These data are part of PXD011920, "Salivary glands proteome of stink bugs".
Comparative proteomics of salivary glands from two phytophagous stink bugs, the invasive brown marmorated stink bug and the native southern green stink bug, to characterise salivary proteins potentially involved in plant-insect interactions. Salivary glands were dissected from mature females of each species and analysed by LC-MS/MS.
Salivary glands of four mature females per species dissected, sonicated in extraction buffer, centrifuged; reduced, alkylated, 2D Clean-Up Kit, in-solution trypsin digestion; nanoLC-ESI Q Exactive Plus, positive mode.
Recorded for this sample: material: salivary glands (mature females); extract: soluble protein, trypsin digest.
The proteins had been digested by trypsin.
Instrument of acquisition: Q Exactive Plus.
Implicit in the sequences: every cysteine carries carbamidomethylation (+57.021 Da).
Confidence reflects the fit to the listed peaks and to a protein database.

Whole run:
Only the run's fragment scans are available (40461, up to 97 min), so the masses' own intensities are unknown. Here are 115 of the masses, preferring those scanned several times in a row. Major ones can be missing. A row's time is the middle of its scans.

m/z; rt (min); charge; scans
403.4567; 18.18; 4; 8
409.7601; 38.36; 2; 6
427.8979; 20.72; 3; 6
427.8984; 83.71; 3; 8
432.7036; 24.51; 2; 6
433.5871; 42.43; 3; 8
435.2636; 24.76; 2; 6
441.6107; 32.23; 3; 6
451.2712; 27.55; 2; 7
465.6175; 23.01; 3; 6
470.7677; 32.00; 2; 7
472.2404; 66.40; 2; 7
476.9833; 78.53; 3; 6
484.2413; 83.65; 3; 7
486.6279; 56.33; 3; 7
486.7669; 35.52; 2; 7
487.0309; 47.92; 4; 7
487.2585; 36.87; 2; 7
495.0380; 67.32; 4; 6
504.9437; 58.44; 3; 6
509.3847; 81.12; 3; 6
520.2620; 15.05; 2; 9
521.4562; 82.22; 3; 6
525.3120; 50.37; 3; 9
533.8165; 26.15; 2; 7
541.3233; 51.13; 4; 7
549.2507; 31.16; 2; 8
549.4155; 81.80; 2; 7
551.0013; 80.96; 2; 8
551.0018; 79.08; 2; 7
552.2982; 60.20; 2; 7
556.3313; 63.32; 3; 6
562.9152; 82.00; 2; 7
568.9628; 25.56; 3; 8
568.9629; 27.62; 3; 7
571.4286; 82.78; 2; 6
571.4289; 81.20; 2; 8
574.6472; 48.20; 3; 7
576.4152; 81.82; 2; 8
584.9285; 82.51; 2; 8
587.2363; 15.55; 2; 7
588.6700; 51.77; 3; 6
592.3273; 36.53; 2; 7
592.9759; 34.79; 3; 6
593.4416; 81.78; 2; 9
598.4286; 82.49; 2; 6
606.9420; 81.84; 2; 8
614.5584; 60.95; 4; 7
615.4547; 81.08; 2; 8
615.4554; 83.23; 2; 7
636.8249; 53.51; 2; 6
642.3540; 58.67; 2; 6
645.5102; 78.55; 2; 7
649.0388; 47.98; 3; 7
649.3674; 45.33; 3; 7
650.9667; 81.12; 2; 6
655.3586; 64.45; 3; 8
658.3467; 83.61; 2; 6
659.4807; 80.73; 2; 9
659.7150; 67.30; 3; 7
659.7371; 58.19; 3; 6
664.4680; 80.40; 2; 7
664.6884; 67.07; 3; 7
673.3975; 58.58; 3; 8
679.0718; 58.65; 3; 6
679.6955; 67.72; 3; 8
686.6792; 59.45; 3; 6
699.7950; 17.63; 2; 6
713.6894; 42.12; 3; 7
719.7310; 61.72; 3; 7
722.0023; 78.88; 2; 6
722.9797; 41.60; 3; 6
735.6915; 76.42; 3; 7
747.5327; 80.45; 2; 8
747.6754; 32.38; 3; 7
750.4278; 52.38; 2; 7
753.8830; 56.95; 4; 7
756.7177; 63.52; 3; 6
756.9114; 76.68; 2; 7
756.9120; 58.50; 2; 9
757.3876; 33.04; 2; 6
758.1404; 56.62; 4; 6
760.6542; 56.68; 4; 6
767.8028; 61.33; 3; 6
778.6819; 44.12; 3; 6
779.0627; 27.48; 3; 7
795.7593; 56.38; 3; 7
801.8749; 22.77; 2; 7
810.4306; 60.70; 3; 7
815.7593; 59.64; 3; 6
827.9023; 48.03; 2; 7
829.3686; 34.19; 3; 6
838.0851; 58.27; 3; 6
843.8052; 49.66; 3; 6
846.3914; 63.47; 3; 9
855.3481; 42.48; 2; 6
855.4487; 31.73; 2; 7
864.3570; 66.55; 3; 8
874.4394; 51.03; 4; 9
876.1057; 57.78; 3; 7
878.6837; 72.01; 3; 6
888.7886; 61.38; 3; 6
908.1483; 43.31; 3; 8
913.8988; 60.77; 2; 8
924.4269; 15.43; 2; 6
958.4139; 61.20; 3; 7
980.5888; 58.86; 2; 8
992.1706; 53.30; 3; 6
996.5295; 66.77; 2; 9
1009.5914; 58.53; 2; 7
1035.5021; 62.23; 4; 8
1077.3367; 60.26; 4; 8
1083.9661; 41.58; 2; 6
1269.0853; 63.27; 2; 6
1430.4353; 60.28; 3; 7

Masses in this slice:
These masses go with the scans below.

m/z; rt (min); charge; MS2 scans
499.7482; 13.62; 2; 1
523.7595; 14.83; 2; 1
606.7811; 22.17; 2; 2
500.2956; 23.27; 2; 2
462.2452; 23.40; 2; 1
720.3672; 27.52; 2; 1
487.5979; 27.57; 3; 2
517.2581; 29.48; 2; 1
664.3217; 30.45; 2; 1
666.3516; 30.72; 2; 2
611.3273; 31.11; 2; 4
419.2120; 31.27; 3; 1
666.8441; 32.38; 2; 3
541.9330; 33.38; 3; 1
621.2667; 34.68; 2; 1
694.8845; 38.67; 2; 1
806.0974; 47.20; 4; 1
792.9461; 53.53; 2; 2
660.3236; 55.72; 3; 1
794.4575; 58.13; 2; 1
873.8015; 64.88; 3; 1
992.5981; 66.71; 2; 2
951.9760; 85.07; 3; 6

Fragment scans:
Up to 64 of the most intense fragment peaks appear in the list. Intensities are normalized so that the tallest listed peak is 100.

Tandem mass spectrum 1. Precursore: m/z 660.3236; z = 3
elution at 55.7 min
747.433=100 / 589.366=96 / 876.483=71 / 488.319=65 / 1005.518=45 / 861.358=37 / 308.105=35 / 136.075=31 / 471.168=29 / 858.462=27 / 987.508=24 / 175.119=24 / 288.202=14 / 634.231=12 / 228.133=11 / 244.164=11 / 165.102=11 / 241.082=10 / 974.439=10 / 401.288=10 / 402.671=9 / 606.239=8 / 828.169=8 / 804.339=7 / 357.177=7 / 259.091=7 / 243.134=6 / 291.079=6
Peak identities:
747.433  y7
589.366  y5
876.483  y8
488.319  y4
1005.518  y9
861.358  b7
308.105  b2
136.075  imm(Y)
471.168  b3
858.462  y8-H2O
987.508  y9-H2O
175.119  y1
288.202  y2
634.231  b4
228.133  int(LGG)
241.082  int(EE-H2O)
974.439  b8
401.288  y3
606.239  a4
804.339  b6
357.177  int(GGLE)
259.091  int(EE)
243.134  int(LE)
Candidates, best first:
1. FCYYLGGLEESATSILR (99%)

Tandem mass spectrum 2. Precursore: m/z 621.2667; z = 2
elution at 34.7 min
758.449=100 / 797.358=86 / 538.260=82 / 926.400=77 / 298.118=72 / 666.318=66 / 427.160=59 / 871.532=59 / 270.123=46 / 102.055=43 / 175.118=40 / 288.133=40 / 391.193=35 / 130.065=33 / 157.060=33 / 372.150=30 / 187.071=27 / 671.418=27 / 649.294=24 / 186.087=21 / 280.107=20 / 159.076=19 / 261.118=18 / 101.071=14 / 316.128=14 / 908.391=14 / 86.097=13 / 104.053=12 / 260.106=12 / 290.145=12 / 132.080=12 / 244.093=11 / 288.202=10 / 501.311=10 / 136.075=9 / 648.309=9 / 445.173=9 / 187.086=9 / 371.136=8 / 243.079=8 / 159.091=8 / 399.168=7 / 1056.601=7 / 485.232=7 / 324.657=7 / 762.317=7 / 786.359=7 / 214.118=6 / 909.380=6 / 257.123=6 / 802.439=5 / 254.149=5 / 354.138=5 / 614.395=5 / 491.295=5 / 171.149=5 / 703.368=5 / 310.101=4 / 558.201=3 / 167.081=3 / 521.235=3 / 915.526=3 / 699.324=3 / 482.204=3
Peak identities:
797.358  y6
538.260  y4
926.400  y7
298.118  b2-H2O
666.318  y5
427.160  b3-H2O
102.055  a1
175.118  y1
288.133  a2
391.193  y3
649.294  y5-NH3
261.118  y4-NH3^2
101.071  imm(Q)
316.128  b2
908.391  y7-H2O
104.053  imm(M)
260.106  int(MQ)
290.145  y2
648.309  y5-H2O
445.173  b3
159.091  imm(W)
324.657  y5-H2O^2
909.380  y7-NH3
558.201  b4-H2O
521.235  y4-NH3
Candidates, best first:
1. EWEMQFTDR (99%)
Apparently also in the isolation window: DAGQISGLNVLR (2+), giving b2 187.071, b3 244.093, y2 288.202, b4 372.150, b5 485.232, y4 501.311, y5 614.395, y6 671.418, y7 758.449, y8 871.532

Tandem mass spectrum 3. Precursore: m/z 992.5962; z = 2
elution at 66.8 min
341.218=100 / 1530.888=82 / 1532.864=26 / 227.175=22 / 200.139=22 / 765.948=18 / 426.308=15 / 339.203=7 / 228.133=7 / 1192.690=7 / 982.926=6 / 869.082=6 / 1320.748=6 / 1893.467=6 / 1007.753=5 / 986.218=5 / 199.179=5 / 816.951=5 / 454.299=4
Peak identities:
341.218  b3
1530.888  y13
227.175  b2
200.139  int(LN-CO)
765.948  y13^2
426.308  a4
339.203  int(PLQ)
228.133  int(LN)
1192.690  y10
1320.748  y11
199.179  a2
454.299  b4
Candidates, best first:
1. LLNIPLQTYNNILTILK (90%)

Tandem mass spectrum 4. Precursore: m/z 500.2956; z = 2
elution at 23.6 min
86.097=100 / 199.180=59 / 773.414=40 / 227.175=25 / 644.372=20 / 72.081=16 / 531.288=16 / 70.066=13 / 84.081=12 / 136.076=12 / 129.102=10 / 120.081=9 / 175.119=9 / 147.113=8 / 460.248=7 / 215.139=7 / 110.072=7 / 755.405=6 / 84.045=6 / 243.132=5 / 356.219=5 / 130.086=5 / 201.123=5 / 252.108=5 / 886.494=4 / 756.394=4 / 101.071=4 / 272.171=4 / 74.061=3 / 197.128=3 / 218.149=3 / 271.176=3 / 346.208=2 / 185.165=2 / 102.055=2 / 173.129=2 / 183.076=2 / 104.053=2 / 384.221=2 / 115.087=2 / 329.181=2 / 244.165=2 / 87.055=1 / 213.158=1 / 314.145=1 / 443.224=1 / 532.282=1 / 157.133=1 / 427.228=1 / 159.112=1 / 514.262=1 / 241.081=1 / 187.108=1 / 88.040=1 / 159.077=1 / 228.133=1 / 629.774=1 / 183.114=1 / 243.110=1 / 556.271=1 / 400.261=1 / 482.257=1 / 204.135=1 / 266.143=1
Peak identities:
86.097  imm(L/I)
199.180  a2
773.414  y7
227.175  b2
644.372  y6
531.288  y5
84.081  imm(K-NH3)
129.102  y1-H2O
147.113  y1
460.248  y4
215.139  int(LE-CO)
755.405  y7-H2O
84.045  imm(E-H2O)
243.132  int(LE)
356.219  b3
130.086  y1-NH3
201.123  y2-NH3
886.494  y8
756.394  y7-NH3
101.071  imm(Q)
218.149  y2
346.208  y3
102.055  imm(E)
329.181  y3-NH3
87.055  imm(N)
314.145  int(ANQ)
443.224  y4-NH3
427.228  int(LANQ)
514.262  y5-NH3
243.110  int(NQ)
266.143  y5^2
Candidates, best first:
1. LLELANQAK (99%)

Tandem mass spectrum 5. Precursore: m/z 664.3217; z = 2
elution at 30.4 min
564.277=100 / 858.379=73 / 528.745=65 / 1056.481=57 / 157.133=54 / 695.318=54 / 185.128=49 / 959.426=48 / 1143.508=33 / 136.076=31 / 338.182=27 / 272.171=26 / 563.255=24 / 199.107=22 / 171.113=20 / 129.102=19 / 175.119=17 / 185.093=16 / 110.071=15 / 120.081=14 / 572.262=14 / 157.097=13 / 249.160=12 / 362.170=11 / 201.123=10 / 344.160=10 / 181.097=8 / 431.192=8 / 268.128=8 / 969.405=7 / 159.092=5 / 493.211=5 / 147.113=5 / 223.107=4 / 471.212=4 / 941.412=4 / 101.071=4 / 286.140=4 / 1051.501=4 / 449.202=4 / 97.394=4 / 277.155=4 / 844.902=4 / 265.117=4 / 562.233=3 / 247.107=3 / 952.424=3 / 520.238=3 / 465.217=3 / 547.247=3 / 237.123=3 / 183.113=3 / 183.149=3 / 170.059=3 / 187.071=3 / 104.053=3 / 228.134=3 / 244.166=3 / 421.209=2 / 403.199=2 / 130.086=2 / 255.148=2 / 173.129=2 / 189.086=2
Peak identities:
564.277  y4
858.379  y6
528.745  y8^2
1056.481  y8
157.133  a2
695.318  y5
185.128  b2
959.426  y7
1143.508  y9
136.076  imm(Y)
338.182  y2
563.255  y9-H2O^2
199.107  int(PT)
171.113  int(PT-CO)
175.119  y1
185.093  int(SP)
572.262  y9^2
157.097  int(SP-CO)
362.170  int(PTY)
201.123  int(LS)
344.160  int(PTY-H2O)
181.097  int(PT-H2O)
268.128  int(SPT-H2O)
493.211  int(PTYM)
471.212  y7-H2O^2
941.412  y7-H2O
286.140  int(SPT)
449.202  int(SPTY)
265.117  int(TY)
247.107  int(TY-H2O)
547.247  y4-NH3
237.123  int(TY-CO)
183.113  int(LS-H2O)
104.053  imm(M)
244.166  a3
173.129  int(LS-CO)
Candidates, best first:
1. ALSPTYMPEYR (99%)

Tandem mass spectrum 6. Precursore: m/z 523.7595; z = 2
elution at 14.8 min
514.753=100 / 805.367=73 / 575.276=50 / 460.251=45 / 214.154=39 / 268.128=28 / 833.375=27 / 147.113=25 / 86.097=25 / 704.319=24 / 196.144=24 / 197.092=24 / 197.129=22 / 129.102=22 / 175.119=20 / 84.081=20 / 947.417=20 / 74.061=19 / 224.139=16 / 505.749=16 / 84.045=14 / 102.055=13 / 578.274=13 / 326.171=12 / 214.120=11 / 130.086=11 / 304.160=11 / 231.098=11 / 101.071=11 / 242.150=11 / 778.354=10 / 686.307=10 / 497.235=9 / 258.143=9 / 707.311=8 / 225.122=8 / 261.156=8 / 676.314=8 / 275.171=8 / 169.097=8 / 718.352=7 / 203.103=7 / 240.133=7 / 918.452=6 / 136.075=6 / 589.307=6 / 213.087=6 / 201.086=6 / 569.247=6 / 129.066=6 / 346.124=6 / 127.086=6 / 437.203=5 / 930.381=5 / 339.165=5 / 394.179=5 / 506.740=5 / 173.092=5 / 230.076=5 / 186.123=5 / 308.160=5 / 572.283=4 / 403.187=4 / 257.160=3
Peak identities:
514.753  precursor-H2O^2
805.367  y7
575.276  y5
460.251  y4
214.154  a2
86.097  imm(L/I)
704.319  y6
175.119  y1
74.061  imm(T)
224.139  b2-H2O
84.045  imm(E-H2O)
102.055  imm(E)
326.171  b3-NH3
304.160  y2
231.098  int(TE)
101.071  a1
242.150  b2
686.307  y6-H2O
225.122  b2-NH3
203.103  int(TE-CO)
918.452  y8
213.087  int(TE-H2O)
346.124  int(TED)
394.179  y7-H2O^2
403.187  y7^2
Candidates, best first:
1. QLTEDGVER (99%)

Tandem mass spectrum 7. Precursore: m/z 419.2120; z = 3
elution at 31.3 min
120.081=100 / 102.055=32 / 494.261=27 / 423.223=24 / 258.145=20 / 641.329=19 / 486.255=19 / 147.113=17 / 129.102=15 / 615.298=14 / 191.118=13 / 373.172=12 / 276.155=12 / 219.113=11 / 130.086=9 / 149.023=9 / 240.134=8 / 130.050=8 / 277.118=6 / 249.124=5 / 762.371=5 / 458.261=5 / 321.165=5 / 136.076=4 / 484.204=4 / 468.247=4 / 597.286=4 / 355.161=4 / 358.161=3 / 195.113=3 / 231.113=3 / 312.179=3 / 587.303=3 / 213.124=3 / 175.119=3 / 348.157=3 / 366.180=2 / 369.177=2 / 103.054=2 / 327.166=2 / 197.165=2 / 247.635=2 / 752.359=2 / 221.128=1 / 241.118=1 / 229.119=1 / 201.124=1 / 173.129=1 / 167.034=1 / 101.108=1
Peak identities:
120.081  imm(F)
102.055  imm(E)
494.261  y4
423.223  y3
258.145  b2
641.329  y5
486.255  b4
147.113  y1
129.102  y1-H2O
615.298  b5
191.118  int(FA-CO)
373.172  b3
276.155  y2
219.113  int(FA)
130.086  y1-NH3
240.134  b2-H2O
277.118  int(EF)
249.124  int(EF-CO)
762.371  b6
458.261  a4
321.165  y5^2
468.247  b4-H2O
597.286  b5-H2O
355.161  b3-H2O
358.161  int(EDL)
587.303  a5
348.157  int(EFA)
366.180  int(FAF)
247.635  y4^2
752.359  y6-H2O
241.118  b2-NH3
229.119  int(DL)
201.124  int(DL-CO)
101.108  a1
Candidates, best first:
1. KEDLEFAFEK (99%)

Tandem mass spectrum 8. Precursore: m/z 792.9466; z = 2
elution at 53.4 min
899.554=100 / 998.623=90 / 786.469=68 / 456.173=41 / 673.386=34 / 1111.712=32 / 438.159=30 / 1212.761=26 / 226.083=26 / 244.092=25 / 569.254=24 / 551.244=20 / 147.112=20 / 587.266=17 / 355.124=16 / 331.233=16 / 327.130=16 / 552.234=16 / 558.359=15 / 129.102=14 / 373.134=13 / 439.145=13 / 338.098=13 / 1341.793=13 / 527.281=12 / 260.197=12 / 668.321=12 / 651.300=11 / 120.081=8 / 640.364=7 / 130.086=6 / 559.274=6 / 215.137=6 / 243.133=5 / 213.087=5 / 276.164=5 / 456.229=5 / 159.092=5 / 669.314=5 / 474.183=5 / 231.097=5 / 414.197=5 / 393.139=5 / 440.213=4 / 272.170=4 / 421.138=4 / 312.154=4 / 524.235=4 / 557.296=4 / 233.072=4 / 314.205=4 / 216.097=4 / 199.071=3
Peak identities:
899.554  y8
998.623  y9
786.469  y7
456.173  b4-H2O
673.386  y6
1111.712  y10
1212.761  y11
226.083  b2-H2O
244.092  b2
569.254  b5-H2O
147.112  y1
587.266  b5
355.124  b3-H2O
331.233  y3
558.359  y5
129.102  y1-H2O
373.134  b3
1341.793  y12
260.197  y2
668.321  b6-H2O
130.086  y1-NH3
559.274  a5
215.137  int(TL)
213.087  int(ET-H2O)
669.314  b6-NH3
474.183  b4
231.097  int(ET)
414.197  int(DNLA)
314.205  y3-NH3
216.097  a2
Candidates, best first:
1. ENETLVLLDNLAIK (99%)

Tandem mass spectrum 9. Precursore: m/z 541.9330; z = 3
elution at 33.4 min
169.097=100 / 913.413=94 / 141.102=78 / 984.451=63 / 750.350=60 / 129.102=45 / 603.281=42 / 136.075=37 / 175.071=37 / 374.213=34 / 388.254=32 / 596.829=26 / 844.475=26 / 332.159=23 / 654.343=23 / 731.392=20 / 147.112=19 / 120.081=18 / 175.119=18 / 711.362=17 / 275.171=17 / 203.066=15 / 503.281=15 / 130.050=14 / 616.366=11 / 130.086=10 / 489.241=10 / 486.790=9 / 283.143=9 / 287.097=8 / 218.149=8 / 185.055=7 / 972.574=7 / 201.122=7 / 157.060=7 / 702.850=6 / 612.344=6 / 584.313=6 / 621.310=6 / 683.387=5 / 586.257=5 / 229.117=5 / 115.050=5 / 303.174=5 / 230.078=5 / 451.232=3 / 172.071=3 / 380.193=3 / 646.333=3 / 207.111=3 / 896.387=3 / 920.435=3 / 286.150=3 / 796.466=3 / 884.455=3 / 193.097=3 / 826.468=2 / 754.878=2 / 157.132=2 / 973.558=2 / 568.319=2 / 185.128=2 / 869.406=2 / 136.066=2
Peak identities:
129.102  y1-H2O
136.075  imm(Y)
175.071  a2
388.254  y4
596.829  y11^2
844.475  y8
654.343  y12^2
731.392  y7
147.112  y1
711.362  y13^2
275.171  y3
203.066  b2
503.281  y5
616.366  y6
130.086  y1-NH3
486.790  y9^2
287.097  int(NN(+0.98)G)
218.149  y2
185.055  b2-H2O
972.574  y9
201.122  y2-NH3
702.850  y13-NH3^2
826.468  y8-H2O
754.878  y14^2
568.319  y10^2
Candidates, best first:
1. DSNN(+0.98)GYKLDLDIGAK (99%)

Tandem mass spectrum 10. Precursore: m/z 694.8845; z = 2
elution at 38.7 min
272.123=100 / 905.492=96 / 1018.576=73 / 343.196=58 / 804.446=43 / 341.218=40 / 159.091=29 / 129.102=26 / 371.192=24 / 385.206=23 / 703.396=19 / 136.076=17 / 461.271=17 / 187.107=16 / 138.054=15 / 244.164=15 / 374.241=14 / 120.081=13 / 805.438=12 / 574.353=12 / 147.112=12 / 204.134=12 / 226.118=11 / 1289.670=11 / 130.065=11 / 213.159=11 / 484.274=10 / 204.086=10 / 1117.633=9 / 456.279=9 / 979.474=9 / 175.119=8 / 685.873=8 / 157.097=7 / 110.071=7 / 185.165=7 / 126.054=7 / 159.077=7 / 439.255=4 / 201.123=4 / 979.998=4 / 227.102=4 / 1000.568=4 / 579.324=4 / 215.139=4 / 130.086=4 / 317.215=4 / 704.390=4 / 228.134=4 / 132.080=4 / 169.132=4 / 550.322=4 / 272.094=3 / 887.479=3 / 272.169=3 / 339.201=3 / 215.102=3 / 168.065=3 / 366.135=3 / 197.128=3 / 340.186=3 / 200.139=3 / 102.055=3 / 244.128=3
Peak identities:
272.123  b3
905.492  y9
1018.576  y10
343.196  y7-H2O^2
804.446  y8
129.102  a2
371.192  b4
385.206  int(GDVI)
703.396  y7
461.271  y5
187.107  y2-NH3
374.241  y4
574.353  y6
147.112  y1
204.134  y2
213.159  int(VI)
484.274  b5
456.279  a5
685.873  precursor-H2O^2
157.097  b2
185.165  int(VI-CO)
201.123  int(IS)
1000.568  y10-H2O
215.139  int(IT)
130.086  y1-NH3
317.215  y3
228.134  int(GLG)
550.322  y11-H2O^2
887.479  y9-H2O
215.102  int(DV)
197.128  int(IT-H2O)
102.055  imm(E)
244.128  a3
Candidates, best first:
1. VGDVITTEISGLGK (99%)

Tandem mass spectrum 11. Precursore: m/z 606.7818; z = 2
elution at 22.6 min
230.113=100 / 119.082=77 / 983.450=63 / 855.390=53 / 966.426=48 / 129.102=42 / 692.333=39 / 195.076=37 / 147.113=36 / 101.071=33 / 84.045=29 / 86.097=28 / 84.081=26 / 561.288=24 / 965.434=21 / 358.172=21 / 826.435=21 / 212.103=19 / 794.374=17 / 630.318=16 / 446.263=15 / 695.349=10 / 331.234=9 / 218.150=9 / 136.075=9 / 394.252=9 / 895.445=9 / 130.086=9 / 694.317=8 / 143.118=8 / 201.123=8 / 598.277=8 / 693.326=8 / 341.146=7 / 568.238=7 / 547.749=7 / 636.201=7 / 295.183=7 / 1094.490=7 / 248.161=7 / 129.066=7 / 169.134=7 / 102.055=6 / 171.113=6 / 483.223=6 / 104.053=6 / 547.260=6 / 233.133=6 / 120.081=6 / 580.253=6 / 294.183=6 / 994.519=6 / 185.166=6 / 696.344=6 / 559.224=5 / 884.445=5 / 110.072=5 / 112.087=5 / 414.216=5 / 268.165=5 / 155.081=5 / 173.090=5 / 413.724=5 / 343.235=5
Peak identities:
230.113  b2
983.450  y8
855.390  y7
966.426  y8-NH3
129.102  y1-H2O
692.333  y6
147.113  y1
101.071  imm(Q)
84.045  imm(Q-NH3)
86.097  imm(L/I)
84.081  imm(K-NH3)
561.288  y5
965.434  y8-H2O
358.172  b3
212.103  b2-H2O
446.263  y4
331.234  y3
218.150  y2
136.075  imm(Y)
130.086  y1-NH3
201.123  y2-NH3
341.146  b3-NH3
547.749  y9-NH3^2
1094.490  y9-NH3
483.223  y8-H2O^2
104.053  imm(M)
Candidates, best first:
1. TQQYMDDLAK (99%)

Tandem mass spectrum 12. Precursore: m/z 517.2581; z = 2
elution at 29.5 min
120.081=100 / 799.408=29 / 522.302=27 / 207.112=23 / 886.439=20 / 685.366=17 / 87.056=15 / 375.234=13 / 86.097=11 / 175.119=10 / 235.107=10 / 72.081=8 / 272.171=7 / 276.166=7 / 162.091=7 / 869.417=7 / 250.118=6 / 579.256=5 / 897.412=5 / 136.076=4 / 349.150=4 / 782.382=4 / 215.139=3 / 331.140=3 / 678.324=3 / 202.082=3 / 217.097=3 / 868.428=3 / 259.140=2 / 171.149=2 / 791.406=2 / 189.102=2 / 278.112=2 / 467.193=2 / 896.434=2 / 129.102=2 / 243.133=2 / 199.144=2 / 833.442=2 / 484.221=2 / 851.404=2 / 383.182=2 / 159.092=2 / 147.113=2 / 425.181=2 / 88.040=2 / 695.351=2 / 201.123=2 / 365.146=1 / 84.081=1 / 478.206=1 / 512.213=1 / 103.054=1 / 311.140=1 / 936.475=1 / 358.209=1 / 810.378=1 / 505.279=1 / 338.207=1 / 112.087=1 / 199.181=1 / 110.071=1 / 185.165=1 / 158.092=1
Peak identities:
120.081  imm(F)
799.408  y6
522.302  y4
207.112  a2
886.439  y7
685.366  y5
87.056  imm(N)
375.234  y3
175.119  y1
235.107  b2
72.081  imm(V)
276.166  y2
869.417  y7-NH3
250.118  int(NY-CO)
136.076  imm(Y)
349.150  b3
782.382  y6-NH3
331.140  b3-H2O
202.082  int(SN)
217.097  b2-H2O
868.428  y7-H2O
259.140  y2-NH3
278.112  int(NY)
484.221  a4
425.181  int(NYF)
201.123  int(VT)
365.146  int(SNY)
512.213  b4
311.140  int(YF)
358.209  y3-NH3
505.279  y4-NH3
112.087  imm(R-NH3)
158.092  y1-NH3
Candidates, best first:
1. FSNYFVTR (99%)

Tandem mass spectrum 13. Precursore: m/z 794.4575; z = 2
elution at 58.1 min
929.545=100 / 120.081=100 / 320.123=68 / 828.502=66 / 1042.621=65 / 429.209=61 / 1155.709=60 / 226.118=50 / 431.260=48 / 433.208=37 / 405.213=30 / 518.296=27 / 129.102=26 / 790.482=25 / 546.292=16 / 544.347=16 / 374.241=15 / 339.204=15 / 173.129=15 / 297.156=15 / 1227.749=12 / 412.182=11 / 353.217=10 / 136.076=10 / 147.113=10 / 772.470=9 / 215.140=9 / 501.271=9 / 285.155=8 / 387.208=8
Peak identities:
929.545  y9
120.081  imm(F)
320.123  b3
828.502  y8
1042.621  y10
1155.709  y11
431.260  y4
433.208  b4
405.213  a4
518.296  a5
129.102  y1-H2O
546.292  b5
544.347  y5
374.241  y3
147.113  y1
215.140  int(LT)
285.155  int(GNL)
Candidates, best first:
1. GDFILLTGNLIGNLK (99%)

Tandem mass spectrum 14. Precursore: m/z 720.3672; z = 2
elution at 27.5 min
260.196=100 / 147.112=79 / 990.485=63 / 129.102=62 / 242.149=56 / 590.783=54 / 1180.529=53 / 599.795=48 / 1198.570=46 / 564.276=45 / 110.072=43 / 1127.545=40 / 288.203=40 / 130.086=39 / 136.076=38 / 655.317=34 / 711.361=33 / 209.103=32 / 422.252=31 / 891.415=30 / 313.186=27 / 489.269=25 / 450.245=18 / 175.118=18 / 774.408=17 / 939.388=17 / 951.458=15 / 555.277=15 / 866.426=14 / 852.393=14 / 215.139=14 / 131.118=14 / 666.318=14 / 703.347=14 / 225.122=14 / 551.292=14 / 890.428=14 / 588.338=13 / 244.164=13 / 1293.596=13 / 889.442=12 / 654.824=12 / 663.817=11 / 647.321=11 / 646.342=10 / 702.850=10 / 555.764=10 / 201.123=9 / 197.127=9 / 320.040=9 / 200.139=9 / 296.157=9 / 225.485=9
Peak identities:
260.196  y2
147.112  y1
990.485  y8
129.102  y1-H2O
242.149  b2
1180.529  b10
599.795  y10^2
1198.570  y10
564.276  y9^2
110.072  imm(H)
1127.545  y9
130.086  y1-NH3
655.317  y11-NH3^2
711.361  precursor-H2O^2
209.103  int(AH)
422.252  a4
313.186  b3
489.269  y4
450.245  b4
774.408  y6
951.458  b8
555.277  y9-H2O^2
852.393  b7
666.318  b6
225.122  b2-NH3
551.292  b5
588.338  y5
889.442  y7
654.824  y11-H2O^2
663.817  y11^2
647.321  b11^2
555.764  y9-NH3^2
296.157  b3-NH3
Candidates, best first:
1. LQAHTDWVNDIK (99%)

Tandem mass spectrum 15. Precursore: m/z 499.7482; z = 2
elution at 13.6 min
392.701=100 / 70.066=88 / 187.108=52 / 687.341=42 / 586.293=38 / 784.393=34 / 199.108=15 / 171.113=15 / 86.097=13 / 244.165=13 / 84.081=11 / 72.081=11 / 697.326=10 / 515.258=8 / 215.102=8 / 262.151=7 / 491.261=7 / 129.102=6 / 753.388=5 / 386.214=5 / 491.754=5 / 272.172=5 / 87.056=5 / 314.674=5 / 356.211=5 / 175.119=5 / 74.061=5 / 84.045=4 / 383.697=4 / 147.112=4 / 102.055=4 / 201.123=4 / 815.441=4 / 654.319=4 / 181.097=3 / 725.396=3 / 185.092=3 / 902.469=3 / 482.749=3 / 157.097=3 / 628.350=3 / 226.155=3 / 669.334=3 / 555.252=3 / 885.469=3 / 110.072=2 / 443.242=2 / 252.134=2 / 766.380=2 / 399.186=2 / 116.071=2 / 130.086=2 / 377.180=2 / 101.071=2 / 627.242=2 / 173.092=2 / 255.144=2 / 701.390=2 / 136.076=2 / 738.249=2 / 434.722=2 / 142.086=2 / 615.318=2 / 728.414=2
Peak identities:
392.701  y7^2
70.066  imm(P)
187.108  a2
687.341  y6
586.293  y5
784.393  y7
199.108  int(PT)
171.113  int(PT-CO)
72.081  imm(V)
515.258  y4
215.102  b2
386.214  y3
272.172  y2
87.056  imm(N)
175.119  y1
74.061  imm(T)
84.045  imm(E-H2O)
383.697  y7-H2O^2
102.055  imm(E)
181.097  int(PT-H2O)
669.334  y6-H2O
766.380  y7-H2O
399.186  int(PTAE)
173.092  int(TA)
255.144  y2-NH3
Candidates, best first:
1. DVPTAENPR (99%)

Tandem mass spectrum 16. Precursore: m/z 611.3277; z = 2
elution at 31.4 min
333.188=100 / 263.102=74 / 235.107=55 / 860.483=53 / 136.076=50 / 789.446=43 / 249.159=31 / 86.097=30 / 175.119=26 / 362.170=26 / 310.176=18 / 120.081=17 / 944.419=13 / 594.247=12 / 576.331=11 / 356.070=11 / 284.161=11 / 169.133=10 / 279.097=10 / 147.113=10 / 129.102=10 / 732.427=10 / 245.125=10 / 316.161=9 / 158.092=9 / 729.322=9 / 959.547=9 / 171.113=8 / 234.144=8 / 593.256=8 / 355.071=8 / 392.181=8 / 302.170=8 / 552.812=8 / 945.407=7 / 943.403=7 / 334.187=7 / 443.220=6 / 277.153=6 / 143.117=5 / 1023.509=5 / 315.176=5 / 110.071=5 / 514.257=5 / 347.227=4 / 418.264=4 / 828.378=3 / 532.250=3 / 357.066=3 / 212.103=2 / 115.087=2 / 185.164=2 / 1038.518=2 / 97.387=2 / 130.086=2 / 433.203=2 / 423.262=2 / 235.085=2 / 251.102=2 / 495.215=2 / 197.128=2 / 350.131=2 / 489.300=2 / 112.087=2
Peak identities:
263.102  b2
235.107  a2
860.483  y10
789.446  y9
86.097  imm(L/I)
362.170  b3
120.081  imm(F)
576.331  y6
147.113  y1
129.102  y1-H2O
732.427  y8
959.547  y11
171.113  int(VA)
234.144  y2
143.117  int(VA-CO)
347.227  y3
418.264  y4
130.086  y1-NH3
433.203  b4
489.300  y5
Candidates, best first:
1. DFVAGGVSAAISK (99%)

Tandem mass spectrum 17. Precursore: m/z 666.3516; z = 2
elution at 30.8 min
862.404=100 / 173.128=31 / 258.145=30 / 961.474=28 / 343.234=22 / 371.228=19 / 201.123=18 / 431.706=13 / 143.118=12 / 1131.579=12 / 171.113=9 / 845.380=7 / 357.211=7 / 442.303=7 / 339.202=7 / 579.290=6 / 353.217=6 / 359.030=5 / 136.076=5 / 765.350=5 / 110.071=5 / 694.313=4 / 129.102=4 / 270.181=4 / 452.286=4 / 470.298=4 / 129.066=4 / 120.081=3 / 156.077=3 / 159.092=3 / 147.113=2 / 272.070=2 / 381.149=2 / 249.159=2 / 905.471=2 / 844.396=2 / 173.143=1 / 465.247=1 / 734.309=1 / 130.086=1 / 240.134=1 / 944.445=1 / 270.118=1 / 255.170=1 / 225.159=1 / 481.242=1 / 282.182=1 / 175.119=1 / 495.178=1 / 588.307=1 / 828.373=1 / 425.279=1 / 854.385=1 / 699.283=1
Peak identities:
862.404  y8
173.128  a2
258.145  b3
961.474  y9
343.234  a4
371.228  b4
201.123  b2
431.706  y8^2
143.118  int(IG-CO)
1131.579  y11
171.113  int(IG)
845.380  y8-NH3
442.303  a5
579.290  y5
353.217  b4-H2O
765.350  y7
694.313  y6
129.102  y1-H2O
270.181  int(GIV)
452.286  b5-H2O
470.298  b5
120.081  imm(F)
147.113  y1
844.396  y8-H2O
465.247  y4
130.086  y1-NH3
240.134  b3-H2O
944.445  y9-NH3
481.242  y9^2
Candidates, best first:
1. SIGIVPADNNGFK (99%)

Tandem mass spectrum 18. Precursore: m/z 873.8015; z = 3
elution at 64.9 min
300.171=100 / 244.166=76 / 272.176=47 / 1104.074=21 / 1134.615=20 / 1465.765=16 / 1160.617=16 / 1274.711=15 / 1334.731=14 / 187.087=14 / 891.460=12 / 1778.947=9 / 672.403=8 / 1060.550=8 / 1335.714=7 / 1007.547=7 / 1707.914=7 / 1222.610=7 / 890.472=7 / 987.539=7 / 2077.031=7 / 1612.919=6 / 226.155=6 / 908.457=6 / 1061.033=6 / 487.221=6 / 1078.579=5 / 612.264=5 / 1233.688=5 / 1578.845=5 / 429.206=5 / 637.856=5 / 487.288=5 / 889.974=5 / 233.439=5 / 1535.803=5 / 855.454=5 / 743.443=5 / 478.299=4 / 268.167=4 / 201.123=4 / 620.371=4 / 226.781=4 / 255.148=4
Peak identities:
300.171  b2
244.166  y2
272.176  a2
1104.074  y21^2
1134.615  y10
1465.765  y13
1160.617  y22^2
1334.731  y12
1778.947  y16
1060.550  y20^2
1707.914  y15
890.472  y16^2 iso1
987.539  y9
226.155  y2-H2O
1233.688  y11
1578.845  y14
487.288  y4
889.974  y16^2
201.123  int(IS)
Candidates, best first:
1. IWISNGGIAEIMTVFAQTSIKDPK (99%)

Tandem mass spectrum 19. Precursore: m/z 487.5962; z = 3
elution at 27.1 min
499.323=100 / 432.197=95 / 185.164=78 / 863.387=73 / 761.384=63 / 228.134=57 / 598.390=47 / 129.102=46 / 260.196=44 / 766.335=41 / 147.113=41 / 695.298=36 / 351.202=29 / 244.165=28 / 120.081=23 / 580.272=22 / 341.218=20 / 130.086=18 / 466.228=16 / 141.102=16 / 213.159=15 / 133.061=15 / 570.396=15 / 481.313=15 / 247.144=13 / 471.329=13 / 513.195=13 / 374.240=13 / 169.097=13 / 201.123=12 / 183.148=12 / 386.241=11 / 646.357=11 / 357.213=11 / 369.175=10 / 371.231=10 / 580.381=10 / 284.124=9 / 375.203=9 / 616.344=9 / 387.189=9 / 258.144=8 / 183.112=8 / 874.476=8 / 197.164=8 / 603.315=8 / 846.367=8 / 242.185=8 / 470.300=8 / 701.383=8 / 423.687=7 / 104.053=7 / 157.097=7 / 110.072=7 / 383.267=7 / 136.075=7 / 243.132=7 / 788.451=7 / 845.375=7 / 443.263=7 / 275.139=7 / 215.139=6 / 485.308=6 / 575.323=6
Peak identities:
499.323  b5
432.197  y8^2
185.164  int(IV-CO)
863.387  y8
598.390  b6
129.102  y1-H2O
766.335  y7
147.113  y1
695.298  y6
351.202  y3
120.081  imm(F)
580.272  y5
130.086  y1-NH3
466.228  y4
141.102  int(PA-CO)
213.159  int(IV)
570.396  a6
481.313  b5-H2O
471.329  a5
513.195  int(PADNN(+0.98))
169.097  int(PA)
201.123  int(SI)
386.241  b4
371.231  int(SIGI)
580.381  b6-H2O
284.124  int(PAD)
258.144  int(SIG)
183.112  int(SI-H2O)
846.367  y8-NH3
423.687  y8-NH3^2
383.267  int(IGIV)
845.375  y8-H2O
Candidates, best first:
1. KSIGIVPADNN(+0.98)GFK (98%)

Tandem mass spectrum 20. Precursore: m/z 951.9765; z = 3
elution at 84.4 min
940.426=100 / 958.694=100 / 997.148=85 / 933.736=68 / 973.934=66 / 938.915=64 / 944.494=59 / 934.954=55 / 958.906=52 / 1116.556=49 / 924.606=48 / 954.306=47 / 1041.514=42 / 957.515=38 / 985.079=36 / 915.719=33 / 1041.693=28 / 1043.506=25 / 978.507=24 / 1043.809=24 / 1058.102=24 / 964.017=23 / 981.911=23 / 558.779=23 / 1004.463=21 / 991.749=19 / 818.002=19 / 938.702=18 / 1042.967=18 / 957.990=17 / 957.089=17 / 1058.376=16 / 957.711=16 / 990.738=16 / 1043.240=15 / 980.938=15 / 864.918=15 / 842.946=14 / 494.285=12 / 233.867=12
Peak identities: no assignments
Candidates, best first: not identified

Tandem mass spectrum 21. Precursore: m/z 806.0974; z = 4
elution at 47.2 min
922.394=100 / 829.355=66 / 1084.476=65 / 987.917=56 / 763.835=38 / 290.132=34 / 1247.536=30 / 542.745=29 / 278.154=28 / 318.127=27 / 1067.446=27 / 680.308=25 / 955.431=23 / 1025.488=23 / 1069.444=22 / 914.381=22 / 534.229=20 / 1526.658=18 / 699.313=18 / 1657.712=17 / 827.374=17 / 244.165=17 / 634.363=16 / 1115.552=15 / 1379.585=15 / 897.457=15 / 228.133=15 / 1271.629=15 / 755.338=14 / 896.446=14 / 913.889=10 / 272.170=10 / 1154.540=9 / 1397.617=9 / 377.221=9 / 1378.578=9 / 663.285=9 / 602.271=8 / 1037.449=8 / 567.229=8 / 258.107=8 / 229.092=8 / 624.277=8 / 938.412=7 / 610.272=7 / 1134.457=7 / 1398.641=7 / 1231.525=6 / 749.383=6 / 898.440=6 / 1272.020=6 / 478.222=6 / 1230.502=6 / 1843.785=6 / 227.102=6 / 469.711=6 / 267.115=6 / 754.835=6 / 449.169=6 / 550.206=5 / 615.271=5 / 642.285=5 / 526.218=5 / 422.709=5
Peak identities:
922.394  y14^2
829.355  y13^2
1084.476  b9
987.917  y15^2
763.835  y12^2
290.132  int(MW-CO)
1247.536  b10
542.745  b9^2
278.154  y2
318.127  int(MW)
1067.446  b9-NH3
680.308  b6
955.431  b8
1025.488  y8
1069.444  y16^2
534.229  b9-NH3^2
1526.658  y12
699.313  y11^2
1657.712  y13
827.374  b7
634.363  y5
897.457  y7 iso1
896.446  y7
913.889  y14-NH3^2
1154.540  y9
1397.617  y11
377.221  y3
1378.578  b11
663.285  b6-NH3
567.229  b5
258.107  int(QE)
229.092  b2
624.277  b10^2
938.412  b8-NH3
749.383  y6
478.222  b8^2
1230.502  b10-NH3
1843.785  y14
469.711  b8-NH3^2
754.835  y12-H2O^2
449.169  int(MWM)
550.206  b5-NH3
615.271  y14^3
642.285  y10^2
Candidates, best first:
1. NNSNHIFQEYMWMENEEEFDKEVMK (99%)

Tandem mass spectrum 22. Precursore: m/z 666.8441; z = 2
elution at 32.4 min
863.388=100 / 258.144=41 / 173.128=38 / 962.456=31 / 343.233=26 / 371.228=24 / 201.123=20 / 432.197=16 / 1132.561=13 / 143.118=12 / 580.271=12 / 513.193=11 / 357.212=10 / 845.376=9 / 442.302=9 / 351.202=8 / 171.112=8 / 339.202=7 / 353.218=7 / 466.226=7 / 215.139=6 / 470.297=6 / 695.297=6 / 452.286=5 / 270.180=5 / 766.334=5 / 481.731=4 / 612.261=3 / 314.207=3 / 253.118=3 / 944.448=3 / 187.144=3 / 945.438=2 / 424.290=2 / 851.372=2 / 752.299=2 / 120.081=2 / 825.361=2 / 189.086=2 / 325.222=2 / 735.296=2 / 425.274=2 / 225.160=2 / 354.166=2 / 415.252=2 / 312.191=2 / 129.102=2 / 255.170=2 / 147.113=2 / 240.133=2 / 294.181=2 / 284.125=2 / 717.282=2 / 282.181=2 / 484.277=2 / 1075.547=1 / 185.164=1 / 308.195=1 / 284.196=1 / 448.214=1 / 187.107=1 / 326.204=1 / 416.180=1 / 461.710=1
Against scan 17, this peptide measures about 0.99 Da heavier. Shared peaks include that scan's b2, b3, b4, b5 and y1. Moved by the same mass: that scan's y4 to 466.226, y5 to 580.271, y6 to 695.297, y7 to 766.334, y8 to 863.388.
Peak identities:
863.388  y8
258.144  b3
173.128  a2
962.456  y9
343.233  a4
371.228  b4
201.123  b2
432.197  y8^2
1132.561  y11
143.118  int(IG-CO)
580.271  y5
513.193  int(PADNN(+0.98))
845.376  y8-H2O
442.302  a5
351.202  y3
171.112  int(IG)
353.218  b4-H2O
466.226  y4
470.297  b5
695.297  y6
452.286  b5-H2O
270.180  int(GIV)
766.334  y7
481.731  y9^2
944.448  y9-H2O
120.081  imm(F)
129.102  y1-H2O
147.113  y1
240.133  b3-H2O
294.181  y2
284.125  int(PAD)
1075.547  y10
284.196  int(IGI)
Candidates, best first:
1. SIGIVPADNN(+0.98)GFK (98%)

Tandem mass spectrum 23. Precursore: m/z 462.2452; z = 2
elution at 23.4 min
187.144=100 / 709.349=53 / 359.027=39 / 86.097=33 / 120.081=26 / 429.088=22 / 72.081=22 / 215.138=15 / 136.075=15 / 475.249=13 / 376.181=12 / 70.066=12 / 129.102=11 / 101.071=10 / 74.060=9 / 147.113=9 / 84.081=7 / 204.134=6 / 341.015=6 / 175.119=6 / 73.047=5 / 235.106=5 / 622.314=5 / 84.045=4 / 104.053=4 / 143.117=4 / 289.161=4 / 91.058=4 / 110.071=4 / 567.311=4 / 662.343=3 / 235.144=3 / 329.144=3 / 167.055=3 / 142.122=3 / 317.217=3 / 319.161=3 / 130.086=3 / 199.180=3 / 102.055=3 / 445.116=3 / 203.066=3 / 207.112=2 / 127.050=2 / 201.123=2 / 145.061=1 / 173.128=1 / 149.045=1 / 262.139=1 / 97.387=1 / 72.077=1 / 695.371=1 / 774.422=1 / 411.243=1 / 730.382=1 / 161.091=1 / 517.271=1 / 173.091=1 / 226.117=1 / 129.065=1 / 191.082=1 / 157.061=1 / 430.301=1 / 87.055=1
Peak identities:
187.144  a2
709.349  y7
86.097  imm(L/I)
120.081  imm(F)
72.081  imm(V)
215.138  b2
475.249  y5
376.181  y4
129.102  y1-H2O
74.060  a1
147.113  y1
84.081  imm(K-NH3)
235.106  int(SF)
622.314  y6
662.343  b7
329.144  int(VGGD)
319.161  y3
130.086  y1-NH3
207.112  int(SF-CO)
201.123  int(IS)
173.128  int(IS-CO)
262.139  y2
Candidates, best first:
1. TISFVGGDK (99%)

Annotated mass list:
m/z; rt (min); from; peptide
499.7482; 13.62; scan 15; DVPTAENPR
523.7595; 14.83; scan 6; QLTEDGVER
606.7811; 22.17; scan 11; TQQYMDDLAK
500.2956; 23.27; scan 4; LLELANQAK
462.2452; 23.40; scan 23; TISFVGGDK
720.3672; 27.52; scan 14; LQAHTDWVNDIK
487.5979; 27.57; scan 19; KSIGIVPADNN(+0.98)GFK
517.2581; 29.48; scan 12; FSNYFVTR
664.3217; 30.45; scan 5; ALSPTYMPEYR
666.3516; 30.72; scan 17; SIGIVPADNNGFK
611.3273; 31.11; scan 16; DFVAGGVSAAISK
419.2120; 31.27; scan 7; KEDLEFAFEK
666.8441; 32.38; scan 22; SIGIVPADNN(+0.98)GFK
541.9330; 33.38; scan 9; DSNN(+0.98)GYKLDLDIGAK
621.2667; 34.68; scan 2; EWEMQFTDR
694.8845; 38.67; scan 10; VGDVITTEISGLGK
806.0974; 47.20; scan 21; NNSNHIFQEYMWMENEEEFDKEVMK
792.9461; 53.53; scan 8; ENETLVLLDNLAIK
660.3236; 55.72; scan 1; FCYYLGGLEESATSILR
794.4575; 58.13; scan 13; GDFILLTGNLIGNLK
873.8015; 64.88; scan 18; IWISNGGIAEIMTVFAQTSIKDPK
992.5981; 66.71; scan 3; LLNIPLQTYNNILTILK
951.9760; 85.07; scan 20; not assigned